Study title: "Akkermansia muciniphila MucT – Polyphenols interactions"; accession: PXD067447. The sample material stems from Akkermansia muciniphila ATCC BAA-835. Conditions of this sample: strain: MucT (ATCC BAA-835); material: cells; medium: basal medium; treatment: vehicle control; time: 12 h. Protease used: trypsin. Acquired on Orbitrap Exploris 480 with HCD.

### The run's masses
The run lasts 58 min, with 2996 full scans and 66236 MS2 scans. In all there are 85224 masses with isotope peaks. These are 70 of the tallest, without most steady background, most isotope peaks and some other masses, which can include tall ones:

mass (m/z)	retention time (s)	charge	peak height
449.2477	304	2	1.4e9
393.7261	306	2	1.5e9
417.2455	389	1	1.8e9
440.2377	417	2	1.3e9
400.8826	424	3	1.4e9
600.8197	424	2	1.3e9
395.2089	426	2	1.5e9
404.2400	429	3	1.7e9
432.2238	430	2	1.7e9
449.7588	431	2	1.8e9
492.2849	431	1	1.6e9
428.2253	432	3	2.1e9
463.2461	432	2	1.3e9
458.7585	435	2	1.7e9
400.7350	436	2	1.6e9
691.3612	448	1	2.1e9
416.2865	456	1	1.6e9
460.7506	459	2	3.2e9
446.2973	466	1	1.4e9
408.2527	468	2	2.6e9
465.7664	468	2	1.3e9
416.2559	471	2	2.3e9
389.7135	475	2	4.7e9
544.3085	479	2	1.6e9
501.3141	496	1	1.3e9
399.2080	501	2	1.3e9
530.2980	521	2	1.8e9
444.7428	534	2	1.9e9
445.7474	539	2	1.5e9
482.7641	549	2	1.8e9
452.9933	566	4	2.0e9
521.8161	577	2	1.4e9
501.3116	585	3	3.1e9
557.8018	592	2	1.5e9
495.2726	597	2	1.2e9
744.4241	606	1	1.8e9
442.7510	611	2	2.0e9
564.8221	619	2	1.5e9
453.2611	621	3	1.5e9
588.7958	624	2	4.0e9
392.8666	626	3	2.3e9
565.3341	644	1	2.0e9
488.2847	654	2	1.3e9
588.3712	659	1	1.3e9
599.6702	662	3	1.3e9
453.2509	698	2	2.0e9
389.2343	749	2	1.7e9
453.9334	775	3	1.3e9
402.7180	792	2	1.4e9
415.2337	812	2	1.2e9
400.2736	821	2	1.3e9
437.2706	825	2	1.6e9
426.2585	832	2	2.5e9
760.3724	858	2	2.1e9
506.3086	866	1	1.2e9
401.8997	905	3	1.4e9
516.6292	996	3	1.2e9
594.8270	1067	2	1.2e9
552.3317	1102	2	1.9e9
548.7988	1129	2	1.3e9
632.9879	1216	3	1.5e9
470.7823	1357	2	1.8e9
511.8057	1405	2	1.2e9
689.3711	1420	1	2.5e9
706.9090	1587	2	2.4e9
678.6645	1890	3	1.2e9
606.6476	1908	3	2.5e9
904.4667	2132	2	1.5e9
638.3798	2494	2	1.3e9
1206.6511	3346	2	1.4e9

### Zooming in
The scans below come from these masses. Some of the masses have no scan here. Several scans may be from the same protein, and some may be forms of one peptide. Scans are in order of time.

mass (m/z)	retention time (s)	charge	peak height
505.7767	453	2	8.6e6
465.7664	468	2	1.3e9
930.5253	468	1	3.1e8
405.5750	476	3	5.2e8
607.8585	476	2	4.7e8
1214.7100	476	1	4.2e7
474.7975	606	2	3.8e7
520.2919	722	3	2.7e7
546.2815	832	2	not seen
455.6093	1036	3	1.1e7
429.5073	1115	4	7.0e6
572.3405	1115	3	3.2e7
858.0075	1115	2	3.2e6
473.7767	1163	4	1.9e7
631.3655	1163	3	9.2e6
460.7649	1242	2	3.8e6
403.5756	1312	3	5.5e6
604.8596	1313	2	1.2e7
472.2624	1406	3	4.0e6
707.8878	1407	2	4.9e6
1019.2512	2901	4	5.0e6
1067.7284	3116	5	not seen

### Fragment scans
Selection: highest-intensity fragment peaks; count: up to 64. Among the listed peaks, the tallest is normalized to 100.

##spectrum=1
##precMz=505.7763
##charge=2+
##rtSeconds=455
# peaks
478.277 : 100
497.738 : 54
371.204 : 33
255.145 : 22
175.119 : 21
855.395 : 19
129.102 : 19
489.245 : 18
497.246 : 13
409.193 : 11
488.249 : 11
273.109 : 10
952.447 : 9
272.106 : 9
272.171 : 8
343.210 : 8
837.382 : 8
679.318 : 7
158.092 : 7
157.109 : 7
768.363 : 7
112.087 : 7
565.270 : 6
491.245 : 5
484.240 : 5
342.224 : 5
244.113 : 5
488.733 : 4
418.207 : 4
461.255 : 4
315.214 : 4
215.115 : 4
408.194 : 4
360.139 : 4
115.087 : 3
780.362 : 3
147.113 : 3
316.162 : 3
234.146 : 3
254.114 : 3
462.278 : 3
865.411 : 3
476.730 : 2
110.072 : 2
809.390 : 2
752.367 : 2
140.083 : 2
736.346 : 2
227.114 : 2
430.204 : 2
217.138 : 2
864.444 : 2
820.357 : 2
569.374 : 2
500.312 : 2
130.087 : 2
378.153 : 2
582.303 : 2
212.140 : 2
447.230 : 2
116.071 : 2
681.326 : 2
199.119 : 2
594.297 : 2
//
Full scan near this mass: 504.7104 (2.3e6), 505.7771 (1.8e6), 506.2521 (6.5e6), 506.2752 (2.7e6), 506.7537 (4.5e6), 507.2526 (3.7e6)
Annotated peaks: 175.119 is y1; 158.092 is y1-NH3; 157.109 is y1-H2O; 112.087 is imm R-NH3; 418.207 is b4; 865.411 is y8-NH3; 864.444 is y8-H2O; 212.140 is b2-H2O
Candidates, best first:
* KTGMLAFSR, 40%
* RIFTQMSK, 5%
The fragments do not clearly separate these candidates.
From: ATP-dependent Clp protease proteolytic subunit (CXU09_00590, A0AAP8NP54), if the peptide is right

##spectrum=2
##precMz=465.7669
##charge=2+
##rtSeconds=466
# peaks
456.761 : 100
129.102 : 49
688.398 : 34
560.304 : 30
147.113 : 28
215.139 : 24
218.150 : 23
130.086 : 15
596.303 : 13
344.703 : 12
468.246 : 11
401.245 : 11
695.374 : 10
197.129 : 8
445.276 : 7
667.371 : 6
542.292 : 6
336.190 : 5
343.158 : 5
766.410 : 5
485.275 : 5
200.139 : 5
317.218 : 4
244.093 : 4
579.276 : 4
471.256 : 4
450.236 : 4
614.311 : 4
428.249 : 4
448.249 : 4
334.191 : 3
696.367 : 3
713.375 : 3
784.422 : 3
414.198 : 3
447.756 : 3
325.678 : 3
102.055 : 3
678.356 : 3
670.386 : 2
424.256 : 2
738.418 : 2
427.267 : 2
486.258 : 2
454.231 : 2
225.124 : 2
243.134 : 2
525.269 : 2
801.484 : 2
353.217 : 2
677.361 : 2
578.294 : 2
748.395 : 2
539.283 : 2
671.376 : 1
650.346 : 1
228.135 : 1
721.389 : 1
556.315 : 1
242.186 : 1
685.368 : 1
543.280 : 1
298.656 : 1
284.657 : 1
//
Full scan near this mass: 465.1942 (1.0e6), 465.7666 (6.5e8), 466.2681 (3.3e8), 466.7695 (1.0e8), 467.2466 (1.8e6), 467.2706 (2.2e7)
Annotated peaks: 456.761 is prec-H2O^2; 129.102 is y1-H2O; 688.398 is y6; 560.304 is y5; 147.113 is y1; 215.139 is a2; 218.150 is y2; 130.086 is y1-NH3; 596.303 is b5-H2O; 344.703 is y6^2; 468.246 is b4-H2O; 401.245 is y7^2; 695.374 is b6-H2O; 445.276 is y4; 542.292 is y5-H2O; 336.190 is y6-NH3^2; 343.158 is internal DQV; 766.410 is b7-H2O; 485.275 is internal LKDQ; 200.139 is y2-H2O; 317.218 is y3; 244.093 is internal DQ; 471.256 is internal KDQV; 614.311 is b5; 428.249 is y4-NH3; 713.375 is b6; 784.422 is b7; 414.198 is internal DQVA; 102.055 is a1; 670.386 is y6-H2O; 427.267 is y4-H2O; 486.258 is b4; 225.124 is b2-H2O; 243.134 is b2; 801.484 is y7; 353.217 is b3-H2O; 671.376 is y6-NH3; 228.135 is internal QV; 242.186 is internal LK; 543.280 is y5-NH3; 298.656 is b5-H2O^2
Candidates, best first:
* ELKDQVAK, 99%
From: Histone family protein DNA-binding protein (Amuc_0281, B2UMR7)

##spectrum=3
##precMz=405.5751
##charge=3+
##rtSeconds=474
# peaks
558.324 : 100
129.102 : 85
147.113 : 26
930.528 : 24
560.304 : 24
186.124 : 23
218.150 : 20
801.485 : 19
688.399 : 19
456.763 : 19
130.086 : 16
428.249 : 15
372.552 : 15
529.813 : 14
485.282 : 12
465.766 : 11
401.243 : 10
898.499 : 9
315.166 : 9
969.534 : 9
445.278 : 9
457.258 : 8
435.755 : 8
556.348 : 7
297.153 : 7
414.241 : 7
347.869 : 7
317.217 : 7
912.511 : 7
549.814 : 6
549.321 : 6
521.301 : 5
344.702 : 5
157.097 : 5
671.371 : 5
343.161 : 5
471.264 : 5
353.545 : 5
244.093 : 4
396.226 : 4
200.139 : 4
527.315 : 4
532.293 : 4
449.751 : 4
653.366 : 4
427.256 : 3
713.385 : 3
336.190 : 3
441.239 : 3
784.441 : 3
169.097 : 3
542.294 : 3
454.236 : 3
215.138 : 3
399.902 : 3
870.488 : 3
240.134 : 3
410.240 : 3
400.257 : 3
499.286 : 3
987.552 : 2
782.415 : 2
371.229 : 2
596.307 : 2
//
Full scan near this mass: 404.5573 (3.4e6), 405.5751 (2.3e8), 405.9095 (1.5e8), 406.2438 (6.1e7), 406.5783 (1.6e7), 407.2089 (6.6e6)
Compared with scan 2, the neutral mass is about 284.18 Da heavier. Recurring here: that scan's y2, y3, y4, y5, y6, y6^2, y7 and y7^2. Moved by the same mass: that scan's b2 to 527.315 (b5 here), b5 to 898.499 (b8 here).
Annotated peaks: 558.324 is y10^2; 129.102 is a2; 147.113 is y1; 930.528 is y8; 560.304 is y5; 186.124 is internal GK; 218.150 is y2; 801.485 is y7; 688.399 is y6; 456.763 is y8-H2O^2; 130.086 is y1-NH3; 428.249 is y4-NH3; 372.552 is y10^3; 529.813 is y9^2; 465.766 is y8^2; 401.243 is y7^2; 898.499 is b8; 315.166 is internal GKE; 445.278 is y4; 457.258 is y8-NH3^2; 297.153 is internal GKE-H2O; 317.217 is y3; 912.511 is y8-H2O; 549.814 is y10-NH3^2; 549.321 is y10-H2O^2; 521.301 is y9-NH3^2; 344.702 is y6^2; 157.097 is b2; 671.371 is y6-NH3; 343.161 is internal DQV; 353.545 is y9^3; 244.093 is internal DQ; 396.226 is b4-H2O; 200.139 is y2-H2O; 527.315 is b5; 449.751 is b8^2; 336.190 is y6-NH3^2; 441.239 is b8-NH3^2; 542.294 is y5-H2O; 399.902 is prec-NH3^3; 499.286 is b9^2; 371.229 is internal KEL
Candidates, best first:
* VGKELKDQVAK, 99%
From: Histone family protein DNA-binding protein (Amuc_0281, B2UMR7)

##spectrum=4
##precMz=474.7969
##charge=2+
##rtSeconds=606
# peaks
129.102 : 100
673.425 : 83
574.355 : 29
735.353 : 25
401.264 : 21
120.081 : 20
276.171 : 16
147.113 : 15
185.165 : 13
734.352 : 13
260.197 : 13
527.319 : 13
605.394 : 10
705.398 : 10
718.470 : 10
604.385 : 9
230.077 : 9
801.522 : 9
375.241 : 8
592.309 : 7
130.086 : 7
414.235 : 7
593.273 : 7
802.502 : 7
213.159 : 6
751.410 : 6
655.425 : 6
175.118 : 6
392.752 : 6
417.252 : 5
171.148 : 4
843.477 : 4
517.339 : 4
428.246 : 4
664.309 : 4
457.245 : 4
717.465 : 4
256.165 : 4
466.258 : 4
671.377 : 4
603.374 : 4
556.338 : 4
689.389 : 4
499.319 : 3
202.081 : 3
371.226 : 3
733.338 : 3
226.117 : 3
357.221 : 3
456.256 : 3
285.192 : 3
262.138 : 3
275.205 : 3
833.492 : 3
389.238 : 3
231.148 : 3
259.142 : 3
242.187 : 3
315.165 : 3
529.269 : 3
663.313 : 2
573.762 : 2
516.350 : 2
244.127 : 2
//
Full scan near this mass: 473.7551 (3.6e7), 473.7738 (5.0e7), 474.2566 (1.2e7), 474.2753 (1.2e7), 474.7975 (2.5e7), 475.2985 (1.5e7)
Annotated peaks: 129.102 is y1-H2O; 673.425 is y6; 574.355 is y5; 401.264 is y7^2; 120.081 is imm F; 276.171 is b2; 147.113 is y1; 260.197 is y2; 801.522 is y7; 375.241 is b3; 130.086 is y1-NH3; 414.235 is internal VGKE; 392.752 is y7-NH3^2; 517.339 is y4; 556.338 is y5-H2O; 689.389 is b6; 499.319 is y4-H2O; 371.226 is y3-H2O; 285.192 is internal KVG; 389.238 is y3; 259.142 is b2-NH3; 242.187 is y2-H2O; 315.165 is internal GKE
Candidates, best first:
* FKVGKELK, 99%
From: Histone family protein DNA-binding protein (Amuc_0281, B2UMR7)
Probable co-eluting peptide: DKLVQSMK, 2+, precursor 474.76. Ions: 244.127 is b2; 592.309 is y5; 671.377 is b6; 705.398 is y6; 833.492 is y7

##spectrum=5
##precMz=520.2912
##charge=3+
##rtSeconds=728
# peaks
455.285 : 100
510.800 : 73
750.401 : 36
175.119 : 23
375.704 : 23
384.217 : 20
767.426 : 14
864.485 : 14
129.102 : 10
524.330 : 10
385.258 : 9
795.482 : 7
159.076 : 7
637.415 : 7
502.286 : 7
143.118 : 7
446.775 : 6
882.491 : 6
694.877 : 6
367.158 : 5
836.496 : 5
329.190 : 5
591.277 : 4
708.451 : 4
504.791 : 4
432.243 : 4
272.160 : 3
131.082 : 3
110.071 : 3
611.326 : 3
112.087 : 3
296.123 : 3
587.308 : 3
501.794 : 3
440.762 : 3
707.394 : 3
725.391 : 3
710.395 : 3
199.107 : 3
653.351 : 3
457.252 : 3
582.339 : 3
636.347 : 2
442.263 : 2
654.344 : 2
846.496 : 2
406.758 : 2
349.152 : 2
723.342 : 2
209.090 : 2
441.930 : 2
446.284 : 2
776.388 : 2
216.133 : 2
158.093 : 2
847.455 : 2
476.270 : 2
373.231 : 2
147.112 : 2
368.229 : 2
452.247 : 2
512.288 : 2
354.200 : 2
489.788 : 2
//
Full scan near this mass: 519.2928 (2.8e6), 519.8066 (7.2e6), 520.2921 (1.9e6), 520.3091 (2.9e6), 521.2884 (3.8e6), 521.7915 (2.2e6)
Annotated peaks: 175.119 is y1; 143.118 is a2; 694.877 is y13^2; 591.277 is y5; 112.087 is imm R-NH3; 587.308 is y11^2; 776.388 is y7; 158.093 is y1-NH3; 368.229 is b4-H2O
Candidates, best first:
* GISKLVNAGKTDEAR, 90%
From: MotA/TolQ/ExbB proton channel (Amuc_0287, B2UMS3)

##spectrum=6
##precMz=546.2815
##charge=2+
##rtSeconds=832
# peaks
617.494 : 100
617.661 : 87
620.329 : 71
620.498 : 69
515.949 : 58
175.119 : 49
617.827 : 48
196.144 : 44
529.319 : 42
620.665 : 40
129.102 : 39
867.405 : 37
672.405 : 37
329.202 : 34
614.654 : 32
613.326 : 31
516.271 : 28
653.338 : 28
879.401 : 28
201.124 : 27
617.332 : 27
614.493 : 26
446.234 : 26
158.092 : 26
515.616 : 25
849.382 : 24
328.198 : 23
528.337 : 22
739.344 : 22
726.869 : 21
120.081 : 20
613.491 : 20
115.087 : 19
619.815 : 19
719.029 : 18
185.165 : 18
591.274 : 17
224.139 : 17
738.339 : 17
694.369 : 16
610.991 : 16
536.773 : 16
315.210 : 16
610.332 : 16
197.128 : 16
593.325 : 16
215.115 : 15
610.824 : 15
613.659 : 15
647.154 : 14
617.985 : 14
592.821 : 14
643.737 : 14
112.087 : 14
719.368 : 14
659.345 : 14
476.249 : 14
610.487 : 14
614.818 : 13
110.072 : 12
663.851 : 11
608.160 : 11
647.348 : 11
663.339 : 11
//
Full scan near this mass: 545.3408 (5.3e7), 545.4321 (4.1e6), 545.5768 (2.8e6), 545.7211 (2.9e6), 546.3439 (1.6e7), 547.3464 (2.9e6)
Annotated peaks: 175.119 is y1; 158.092 is y1-NH3; 120.081 is imm F; 215.115 is y2-NH3; 112.087 is imm R-NH3
Candidates, best first:
* RVDSSAPFGR, 35%
From: Uncharacterized protein (AMLFYP55_01633, A0A6N2RHD2), if the peptide is right

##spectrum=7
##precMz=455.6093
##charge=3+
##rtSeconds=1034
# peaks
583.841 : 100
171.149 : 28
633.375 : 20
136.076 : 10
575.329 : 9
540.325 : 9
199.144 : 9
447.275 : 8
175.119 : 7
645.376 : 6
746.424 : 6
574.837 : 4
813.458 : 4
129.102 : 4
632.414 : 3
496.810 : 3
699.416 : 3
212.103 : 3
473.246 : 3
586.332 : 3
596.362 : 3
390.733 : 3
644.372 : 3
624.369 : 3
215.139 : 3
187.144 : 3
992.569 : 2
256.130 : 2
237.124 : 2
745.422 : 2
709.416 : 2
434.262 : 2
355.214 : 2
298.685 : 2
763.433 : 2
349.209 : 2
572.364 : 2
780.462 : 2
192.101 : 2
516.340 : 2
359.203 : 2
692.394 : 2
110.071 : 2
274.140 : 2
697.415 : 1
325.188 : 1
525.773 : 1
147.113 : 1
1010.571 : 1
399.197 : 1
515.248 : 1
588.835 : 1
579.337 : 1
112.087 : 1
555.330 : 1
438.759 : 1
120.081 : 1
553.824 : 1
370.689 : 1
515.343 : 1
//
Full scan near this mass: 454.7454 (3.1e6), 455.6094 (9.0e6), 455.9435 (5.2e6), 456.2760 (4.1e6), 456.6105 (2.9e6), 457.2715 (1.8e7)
Annotated peaks: 583.841 is y11^2; 171.149 is a2; 633.375 is y12^2; 575.329 is y11-NH3^2; 540.325 is y10^2; 199.144 is b2; 447.275 is y8^2; 175.119 is y1; 574.837 is y11-H2O^2; 496.810 is y9^2; 390.733 is y7^2; 624.369 is y12-H2O^2; 256.130 is internal VSS-H2O; 709.416 is y6; 355.214 is y6^2; 763.433 is y7-NH3; 572.364 is y5; 780.462 is y7; 692.394 is y6-NH3; 110.071 is imm H; 274.140 is internal VSS; 112.087 is imm R-NH3; 555.330 is y5-NH3; 438.759 is y8-NH3^2
Candidates, best first:
* VVSSVLAHAGLRR, 99%
From: MotA/TolQ/ExbB proton channel (Amuc_0287, B2UMS3)

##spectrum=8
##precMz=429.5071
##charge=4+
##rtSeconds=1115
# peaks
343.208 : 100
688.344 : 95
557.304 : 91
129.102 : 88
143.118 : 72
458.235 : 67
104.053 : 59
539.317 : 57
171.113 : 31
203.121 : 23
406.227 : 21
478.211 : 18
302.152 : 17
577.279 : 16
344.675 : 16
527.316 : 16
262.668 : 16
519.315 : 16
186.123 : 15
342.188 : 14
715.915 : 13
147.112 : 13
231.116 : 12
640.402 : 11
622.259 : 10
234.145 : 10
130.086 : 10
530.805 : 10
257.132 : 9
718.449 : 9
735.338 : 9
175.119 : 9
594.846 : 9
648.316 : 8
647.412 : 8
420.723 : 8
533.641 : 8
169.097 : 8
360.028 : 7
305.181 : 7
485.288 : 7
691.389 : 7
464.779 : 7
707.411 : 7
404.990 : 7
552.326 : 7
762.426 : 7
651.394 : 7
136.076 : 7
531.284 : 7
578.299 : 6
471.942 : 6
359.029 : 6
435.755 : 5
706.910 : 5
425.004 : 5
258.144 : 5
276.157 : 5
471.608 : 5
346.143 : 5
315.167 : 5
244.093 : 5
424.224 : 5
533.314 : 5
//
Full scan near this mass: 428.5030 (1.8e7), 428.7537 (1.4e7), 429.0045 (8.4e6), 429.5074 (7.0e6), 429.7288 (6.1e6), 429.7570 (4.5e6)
Against scan 3, the neutral mass is about 500.30 Da heavier. Shared peaks include that scan's b5 and y1. Moved by the same mass, divided by the ion's charge: that scan's y2 to 718.449 (y7 here), y6^2 to 594.846 (y11^2 here), y7^2 to 651.394 (y12^2 here), y8^2 to 715.915 (y13^2 here), y10^3 to 539.317 (y15^3 here).
Annotated peaks: 129.102 is a2; 539.317 is y15^3; 406.227 is y4; 527.316 is b5; 519.315 is y5; 715.915 is y13^2; 147.112 is y1; 234.145 is y2; 130.086 is y1-NH3; 530.805 is y10^2; 718.449 is y7; 594.846 is y11^2; 647.412 is y6; 305.181 is y3; 464.779 is y9-NH3^2; 707.411 is y13-NH3^2; 651.394 is y12^2; 706.910 is y13-H2O^2; 425.004 is prec-H2O^4; 315.167 is internal GKE
Candidates, best first:
* VGKELKDQVAKLTASK, 99%
From: Histone family protein DNA-binding protein (Amuc_0281, B2UMR7)
Probable co-eluting peptide: GLMVDPAR, 2+, precursor 429.73. Ions: 171.113 is b2; 175.119 is y1; 302.152 is b3; 343.208 is y3; 458.235 is y4; 557.304 is y5; 688.344 is y6

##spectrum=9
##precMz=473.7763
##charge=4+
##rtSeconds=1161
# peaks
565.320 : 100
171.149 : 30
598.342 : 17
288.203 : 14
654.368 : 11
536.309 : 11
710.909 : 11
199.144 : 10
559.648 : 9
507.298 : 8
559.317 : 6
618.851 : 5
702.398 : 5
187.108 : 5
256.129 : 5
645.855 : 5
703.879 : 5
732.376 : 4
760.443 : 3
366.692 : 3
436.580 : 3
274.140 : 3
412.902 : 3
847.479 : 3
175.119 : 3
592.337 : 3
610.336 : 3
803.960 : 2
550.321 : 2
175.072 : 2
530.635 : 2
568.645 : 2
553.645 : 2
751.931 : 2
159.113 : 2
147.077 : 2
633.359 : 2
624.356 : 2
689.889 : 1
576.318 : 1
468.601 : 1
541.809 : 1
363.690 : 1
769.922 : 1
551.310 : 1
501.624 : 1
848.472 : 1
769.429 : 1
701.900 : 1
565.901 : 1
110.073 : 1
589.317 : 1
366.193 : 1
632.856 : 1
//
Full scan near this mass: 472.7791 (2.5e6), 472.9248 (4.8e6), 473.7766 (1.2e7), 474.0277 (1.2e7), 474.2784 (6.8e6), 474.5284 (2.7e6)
Compared with scan 7, this peptide measures about 527.27 Da heavier. Recurring here: that scan's b2 and y1. Shifted by that mass, divided by the ion's charge: scan 7's y6^2 to 618.851 (y10^2 here), y7^2 to 654.368 (y11^2 here), y8^2 to 710.909 (y12^2 here), y9^2 to 760.443 (y13^2 here), y10^2 to 803.960 (y14^2 here).
Annotated peaks: 565.320 is y15^3; 171.149 is a2; 598.342 is y16^3; 288.203 is y2; 654.368 is y11^2; 536.309 is y14^3; 710.909 is y12^2; 199.144 is b2; 507.298 is y13^3; 618.851 is y10^2; 187.108 is internal VS; 256.129 is internal VSS-H2O; 645.855 is y11-NH3^2; 760.443 is y13^2; 436.580 is y11^3; 274.140 is internal VSS; 412.902 is y10^3; 847.479 is y15^2; 175.119 is y1; 610.336 is y10-NH3^2; 803.960 is y14^2; 550.321 is y9^2; 175.072 is internal SS; 751.931 is y13-NH3^2; 159.113 is internal VS-CO; 147.077 is internal SS-CO; 541.809 is y9-NH3^2; 701.900 is y12-H2O^2; 110.073 is imm H
Candidates, best first:
* VVSSVLAHAGLRREELR, 99%
From: MotA/TolQ/ExbB proton channel (Amuc_0287, B2UMS3)

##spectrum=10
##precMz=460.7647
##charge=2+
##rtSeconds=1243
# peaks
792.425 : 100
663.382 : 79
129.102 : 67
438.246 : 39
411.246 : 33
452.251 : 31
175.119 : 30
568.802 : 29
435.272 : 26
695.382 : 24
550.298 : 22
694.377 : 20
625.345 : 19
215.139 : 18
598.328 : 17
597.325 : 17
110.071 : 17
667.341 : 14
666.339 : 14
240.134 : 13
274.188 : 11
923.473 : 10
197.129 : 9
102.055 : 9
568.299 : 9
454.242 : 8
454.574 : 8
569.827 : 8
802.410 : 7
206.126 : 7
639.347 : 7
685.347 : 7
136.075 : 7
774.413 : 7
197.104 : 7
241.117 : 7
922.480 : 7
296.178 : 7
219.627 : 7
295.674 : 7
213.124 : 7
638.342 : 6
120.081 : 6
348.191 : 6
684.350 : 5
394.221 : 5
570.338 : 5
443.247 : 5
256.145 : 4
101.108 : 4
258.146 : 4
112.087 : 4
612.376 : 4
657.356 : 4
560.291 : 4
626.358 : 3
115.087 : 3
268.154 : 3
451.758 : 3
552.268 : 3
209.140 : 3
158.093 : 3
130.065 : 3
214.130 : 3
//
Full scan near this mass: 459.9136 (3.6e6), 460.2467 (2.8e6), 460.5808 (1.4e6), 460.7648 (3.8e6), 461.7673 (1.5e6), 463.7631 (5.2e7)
Annotated peaks: 792.425 is y6; 663.382 is y5; 452.251 is prec-NH3^2; 175.119 is y1; 435.272 is y3; 550.298 is y4; 240.134 is b2-H2O; 102.055 is imm E; 774.413 is y6-H2O; 241.117 is b2-NH3; 120.081 is imm F; 101.108 is a1; 258.146 is b2; 112.087 is imm R-NH3; 451.758 is prec-H2O^2; 158.093 is y1-NH3
Candidates, best first:
* KELDFIR, 99%
From: Aminoglycoside phosphotransferase (Amuc_2100, B2UPN1)
Probable co-eluting peptide: ELGRPMPWHVR, 3+, precursor 459.91. Ions: 274.188 is y2; 411.246 is y3; 597.325 is y4; 684.350 is b6; 694.377 is y5

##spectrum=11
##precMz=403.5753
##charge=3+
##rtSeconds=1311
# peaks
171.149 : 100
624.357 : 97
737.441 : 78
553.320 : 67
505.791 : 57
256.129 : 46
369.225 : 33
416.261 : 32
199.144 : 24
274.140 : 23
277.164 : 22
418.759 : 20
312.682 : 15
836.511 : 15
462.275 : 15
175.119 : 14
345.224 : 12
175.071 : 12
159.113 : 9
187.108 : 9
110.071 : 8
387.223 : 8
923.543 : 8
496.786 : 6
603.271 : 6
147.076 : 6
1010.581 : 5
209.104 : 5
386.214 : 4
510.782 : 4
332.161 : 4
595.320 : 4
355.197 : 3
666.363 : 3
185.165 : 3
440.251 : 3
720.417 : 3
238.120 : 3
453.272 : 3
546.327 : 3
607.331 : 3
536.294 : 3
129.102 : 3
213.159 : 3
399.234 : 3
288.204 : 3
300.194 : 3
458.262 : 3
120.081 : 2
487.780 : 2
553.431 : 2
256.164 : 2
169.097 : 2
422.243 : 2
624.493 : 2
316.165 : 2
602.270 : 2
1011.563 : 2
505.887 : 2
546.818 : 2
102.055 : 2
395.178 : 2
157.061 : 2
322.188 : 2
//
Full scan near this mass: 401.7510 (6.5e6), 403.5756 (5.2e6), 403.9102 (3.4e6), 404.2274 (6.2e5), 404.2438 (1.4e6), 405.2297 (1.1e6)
Against scan 7, the neutral mass is about 156.10 Da lighter. The peaks in common include that scan's b2 and y1. Moved by the same mass, divided by the ion's charge: scan 7's y5 to 416.261 (y4 here), y6 to 553.320 (y5 here), y6^2 to 277.164 (y5^2 here), y7 to 624.357 (y6 here), y7^2 to 312.682 (y6^2 here).
Annotated peaks: 171.149 is a2; 624.357 is y6; 737.441 is y7; 553.320 is y5; 505.791 is y10^2; 256.129 is internal VSS-H2O; 369.225 is y7^2; 416.261 is y4; 199.144 is b2; 274.140 is internal VSS; 277.164 is y5^2; 418.759 is y8^2; 312.682 is y6^2; 836.511 is y8; 462.275 is y9^2; 175.119 is y1; 345.224 is y3; 175.071 is internal SS; 159.113 is internal VS-CO; 187.108 is internal VS; 110.071 is imm H; 387.223 is internal SSVL; 923.543 is y9; 496.786 is y10-H2O^2; 147.076 is internal SS-CO; 1010.581 is y10; 209.104 is internal AH; 355.197 is b4-H2O; 185.165 is internal VL-CO; 720.417 is y7-NH3; 453.272 is y9-H2O^2; 607.331 is y6-NH3; 536.294 is y5-NH3; 213.159 is internal VL; 399.234 is y4-NH3; 288.204 is y2; 300.194 is internal SVL; 169.097 is internal VS-H2O; 157.061 is internal SS-H2O; 322.188 is internal LAH
Candidates, best first:
* VVSSVLAHAGLR, 99%
From: MotA/TolQ/ExbB proton channel (Amuc_0287, B2UMS3)

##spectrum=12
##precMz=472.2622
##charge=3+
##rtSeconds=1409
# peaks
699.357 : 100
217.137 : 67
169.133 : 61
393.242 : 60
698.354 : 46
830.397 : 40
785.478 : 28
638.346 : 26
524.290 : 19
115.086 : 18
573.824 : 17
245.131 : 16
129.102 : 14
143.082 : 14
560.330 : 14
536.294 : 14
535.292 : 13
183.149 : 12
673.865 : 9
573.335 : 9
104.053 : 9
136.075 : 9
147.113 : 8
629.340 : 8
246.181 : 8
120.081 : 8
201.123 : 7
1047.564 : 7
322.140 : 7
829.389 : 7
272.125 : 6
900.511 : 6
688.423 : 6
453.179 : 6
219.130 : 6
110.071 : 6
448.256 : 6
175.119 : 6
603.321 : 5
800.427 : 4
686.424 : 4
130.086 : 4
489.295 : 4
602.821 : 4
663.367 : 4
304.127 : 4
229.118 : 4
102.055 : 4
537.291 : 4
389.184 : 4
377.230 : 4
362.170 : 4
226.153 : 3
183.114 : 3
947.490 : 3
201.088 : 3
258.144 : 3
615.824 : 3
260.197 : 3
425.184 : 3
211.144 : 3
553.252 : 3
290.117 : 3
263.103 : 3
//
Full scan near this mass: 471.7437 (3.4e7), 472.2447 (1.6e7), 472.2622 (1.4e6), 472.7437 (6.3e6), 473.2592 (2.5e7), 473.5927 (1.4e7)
Annotated peaks: 129.102 is y1-H2O; 183.149 is a2; 147.113 is y1; 120.081 is imm F; 110.071 is imm H; 603.321 is y11^2+i; 800.427 is y7; 130.086 is y1-NH3; 602.821 is y11^2; 663.367 is y6; 947.490 is y8; 258.144 is y2-NH3; 211.144 is b2
Candidates, best first:
* PLSAVFHTSSLQK, 90%
From: Aminoglycoside phosphotransferase (Amuc_2100, B2UPN1)
Probable co-eluting peptide: AAEVFDPKAWKR, 3+, precursor 473.26. Ions: 143.082 is b2; 175.119 is y1; 272.125 is b3; 489.295 is y3; 560.330 is y4; 688.423 is y5; 785.478 is y6; 900.511 is y7

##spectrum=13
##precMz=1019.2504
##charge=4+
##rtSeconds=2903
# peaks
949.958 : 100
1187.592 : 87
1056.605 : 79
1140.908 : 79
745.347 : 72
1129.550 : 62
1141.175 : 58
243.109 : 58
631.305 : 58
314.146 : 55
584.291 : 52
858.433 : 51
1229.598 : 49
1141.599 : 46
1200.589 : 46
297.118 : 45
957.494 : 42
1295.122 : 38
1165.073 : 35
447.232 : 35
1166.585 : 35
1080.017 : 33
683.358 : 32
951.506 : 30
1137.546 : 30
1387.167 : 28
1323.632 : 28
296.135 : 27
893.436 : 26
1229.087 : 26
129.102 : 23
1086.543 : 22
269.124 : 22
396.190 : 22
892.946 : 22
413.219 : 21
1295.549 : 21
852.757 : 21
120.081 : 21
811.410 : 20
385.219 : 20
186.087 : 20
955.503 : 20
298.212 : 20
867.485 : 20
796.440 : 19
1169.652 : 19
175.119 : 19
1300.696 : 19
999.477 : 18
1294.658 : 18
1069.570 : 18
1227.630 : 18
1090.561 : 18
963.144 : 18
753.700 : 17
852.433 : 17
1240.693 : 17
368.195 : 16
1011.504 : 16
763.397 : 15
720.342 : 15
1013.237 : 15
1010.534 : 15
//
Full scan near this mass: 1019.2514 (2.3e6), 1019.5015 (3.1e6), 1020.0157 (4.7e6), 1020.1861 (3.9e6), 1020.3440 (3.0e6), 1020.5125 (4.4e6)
Annotated peaks: 949.958 is b15^2; 1187.592 is y10; 745.347 is y6; 1129.550 is b18^2; 631.305 is y5; 858.433 is y7; 1229.598 is b21^2+i; 1200.589 is b20^2; 957.494 is y8; 1165.073 is b19^2; 1080.017 is b17^2; 1387.167 is b24^2; 1229.087 is b21^2; 1086.543 is y9; 892.946 is b14^2; 120.081 is imm F; 811.410 is b13^2; 955.503 is b8; 175.119 is y1; 1300.696 is y11; 720.342 is b17^3
Candidates, best first:
* RQGELLEEYREAFYNPYVAAGMGQITEVINPEETR selected as M+1, 90%
From: Carboxyl transferase (Amuc_0201, B2UM96)

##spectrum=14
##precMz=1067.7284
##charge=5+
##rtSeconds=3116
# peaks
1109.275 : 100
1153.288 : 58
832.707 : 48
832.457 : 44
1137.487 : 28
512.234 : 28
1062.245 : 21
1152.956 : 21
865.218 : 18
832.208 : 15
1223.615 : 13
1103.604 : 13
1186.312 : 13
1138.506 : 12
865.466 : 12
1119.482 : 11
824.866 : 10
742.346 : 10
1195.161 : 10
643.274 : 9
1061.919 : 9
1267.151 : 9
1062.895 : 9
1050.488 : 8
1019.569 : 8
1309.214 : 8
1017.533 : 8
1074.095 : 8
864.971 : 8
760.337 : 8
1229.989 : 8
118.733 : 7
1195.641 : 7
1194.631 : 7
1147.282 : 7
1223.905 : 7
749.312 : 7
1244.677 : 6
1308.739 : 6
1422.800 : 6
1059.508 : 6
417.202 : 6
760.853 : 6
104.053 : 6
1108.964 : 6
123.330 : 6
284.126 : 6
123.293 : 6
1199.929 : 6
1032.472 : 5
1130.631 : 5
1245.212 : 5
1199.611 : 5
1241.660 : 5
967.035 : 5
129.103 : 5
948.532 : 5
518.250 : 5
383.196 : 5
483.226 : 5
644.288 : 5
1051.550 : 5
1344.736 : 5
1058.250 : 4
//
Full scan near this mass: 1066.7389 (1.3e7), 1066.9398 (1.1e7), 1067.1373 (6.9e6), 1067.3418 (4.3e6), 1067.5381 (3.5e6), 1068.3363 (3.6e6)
Annotated peaks: -
Candidates, best first: none found

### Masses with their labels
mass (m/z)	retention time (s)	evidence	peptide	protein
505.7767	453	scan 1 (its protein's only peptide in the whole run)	KTGMLAFSR (only a guess)	ATP-dependent Clp protease proteolytic subunit (A0AAP8NP54), if the peptide is right (rests on one peptide)
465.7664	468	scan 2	ELKDQVAK	Histone family protein DNA-binding protein (B2UMR7)
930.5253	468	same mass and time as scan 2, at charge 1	ELKDQVAK	Histone family protein DNA-binding protein (B2UMR7)
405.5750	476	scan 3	VGKELKDQVAK	Histone family protein DNA-binding protein (B2UMR7)
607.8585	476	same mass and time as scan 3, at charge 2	VGKELKDQVAK	Histone family protein DNA-binding protein (B2UMR7)
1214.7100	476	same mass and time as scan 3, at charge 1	VGKELKDQVAK	Histone family protein DNA-binding protein (B2UMR7)
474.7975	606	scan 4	FKVGKELK	Histone family protein DNA-binding protein (B2UMR7)
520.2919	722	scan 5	GISKLVNAGKTDEAR	MotA/TolQ/ExbB proton channel (B2UMS3)
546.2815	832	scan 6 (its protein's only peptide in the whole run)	RVDSSAPFGR (only a guess)	Uncharacterized protein (A0A6N2RHD2), if the peptide is right (rests on one peptide)
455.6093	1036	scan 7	VVSSVLAHAGLRR	MotA/TolQ/ExbB proton channel (B2UMS3)
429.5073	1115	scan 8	VGKELKDQVAKLTASK	Histone family protein DNA-binding protein (B2UMR7)
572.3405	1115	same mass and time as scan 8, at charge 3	VGKELKDQVAKLTASK	Histone family protein DNA-binding protein (B2UMR7)
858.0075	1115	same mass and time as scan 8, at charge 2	VGKELKDQVAKLTASK	Histone family protein DNA-binding protein (B2UMR7)
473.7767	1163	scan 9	VVSSVLAHAGLRREELR	MotA/TolQ/ExbB proton channel (B2UMS3)
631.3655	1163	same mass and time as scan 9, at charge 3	VVSSVLAHAGLRREELR	MotA/TolQ/ExbB proton channel (B2UMS3)
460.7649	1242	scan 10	KELDFIR	Aminoglycoside phosphotransferase (B2UPN1)
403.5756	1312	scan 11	VVSSVLAHAGLR	MotA/TolQ/ExbB proton channel (B2UMS3)
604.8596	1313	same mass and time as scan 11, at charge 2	VVSSVLAHAGLR	MotA/TolQ/ExbB proton channel (B2UMS3)
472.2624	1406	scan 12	PLSAVFHTSSLQK	Aminoglycoside phosphotransferase (B2UPN1)
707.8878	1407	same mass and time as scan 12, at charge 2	PLSAVFHTSSLQK	Aminoglycoside phosphotransferase (B2UPN1)
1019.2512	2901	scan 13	RQGELLEEYREAFYNPYVAAGMGQITEVINPEETR selected as M+1	Carboxyl transferase (B2UM96)
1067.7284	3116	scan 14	unassigned	-

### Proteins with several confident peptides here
- Scans 2, 3, 4 and 8: 4 peptides of Histone family protein DNA-binding protein (Amuc_0281, B2UMR7). These scans cover residues 84-101 of its 101 residues.
- Scans 5, 7, 9 and 11: 4 peptides of MotA/TolQ/ExbB proton channel (Amuc_0287, B2UMS3). These scans cover residues 46-60 and 73-89 of its 216 residues.
- Scans 10 and 12: 2 peptides of Aminoglycoside phosphotransferase (Amuc_2100, B2UPN1). These scans cover residues 2-14 and 198-204 of its 382 residues.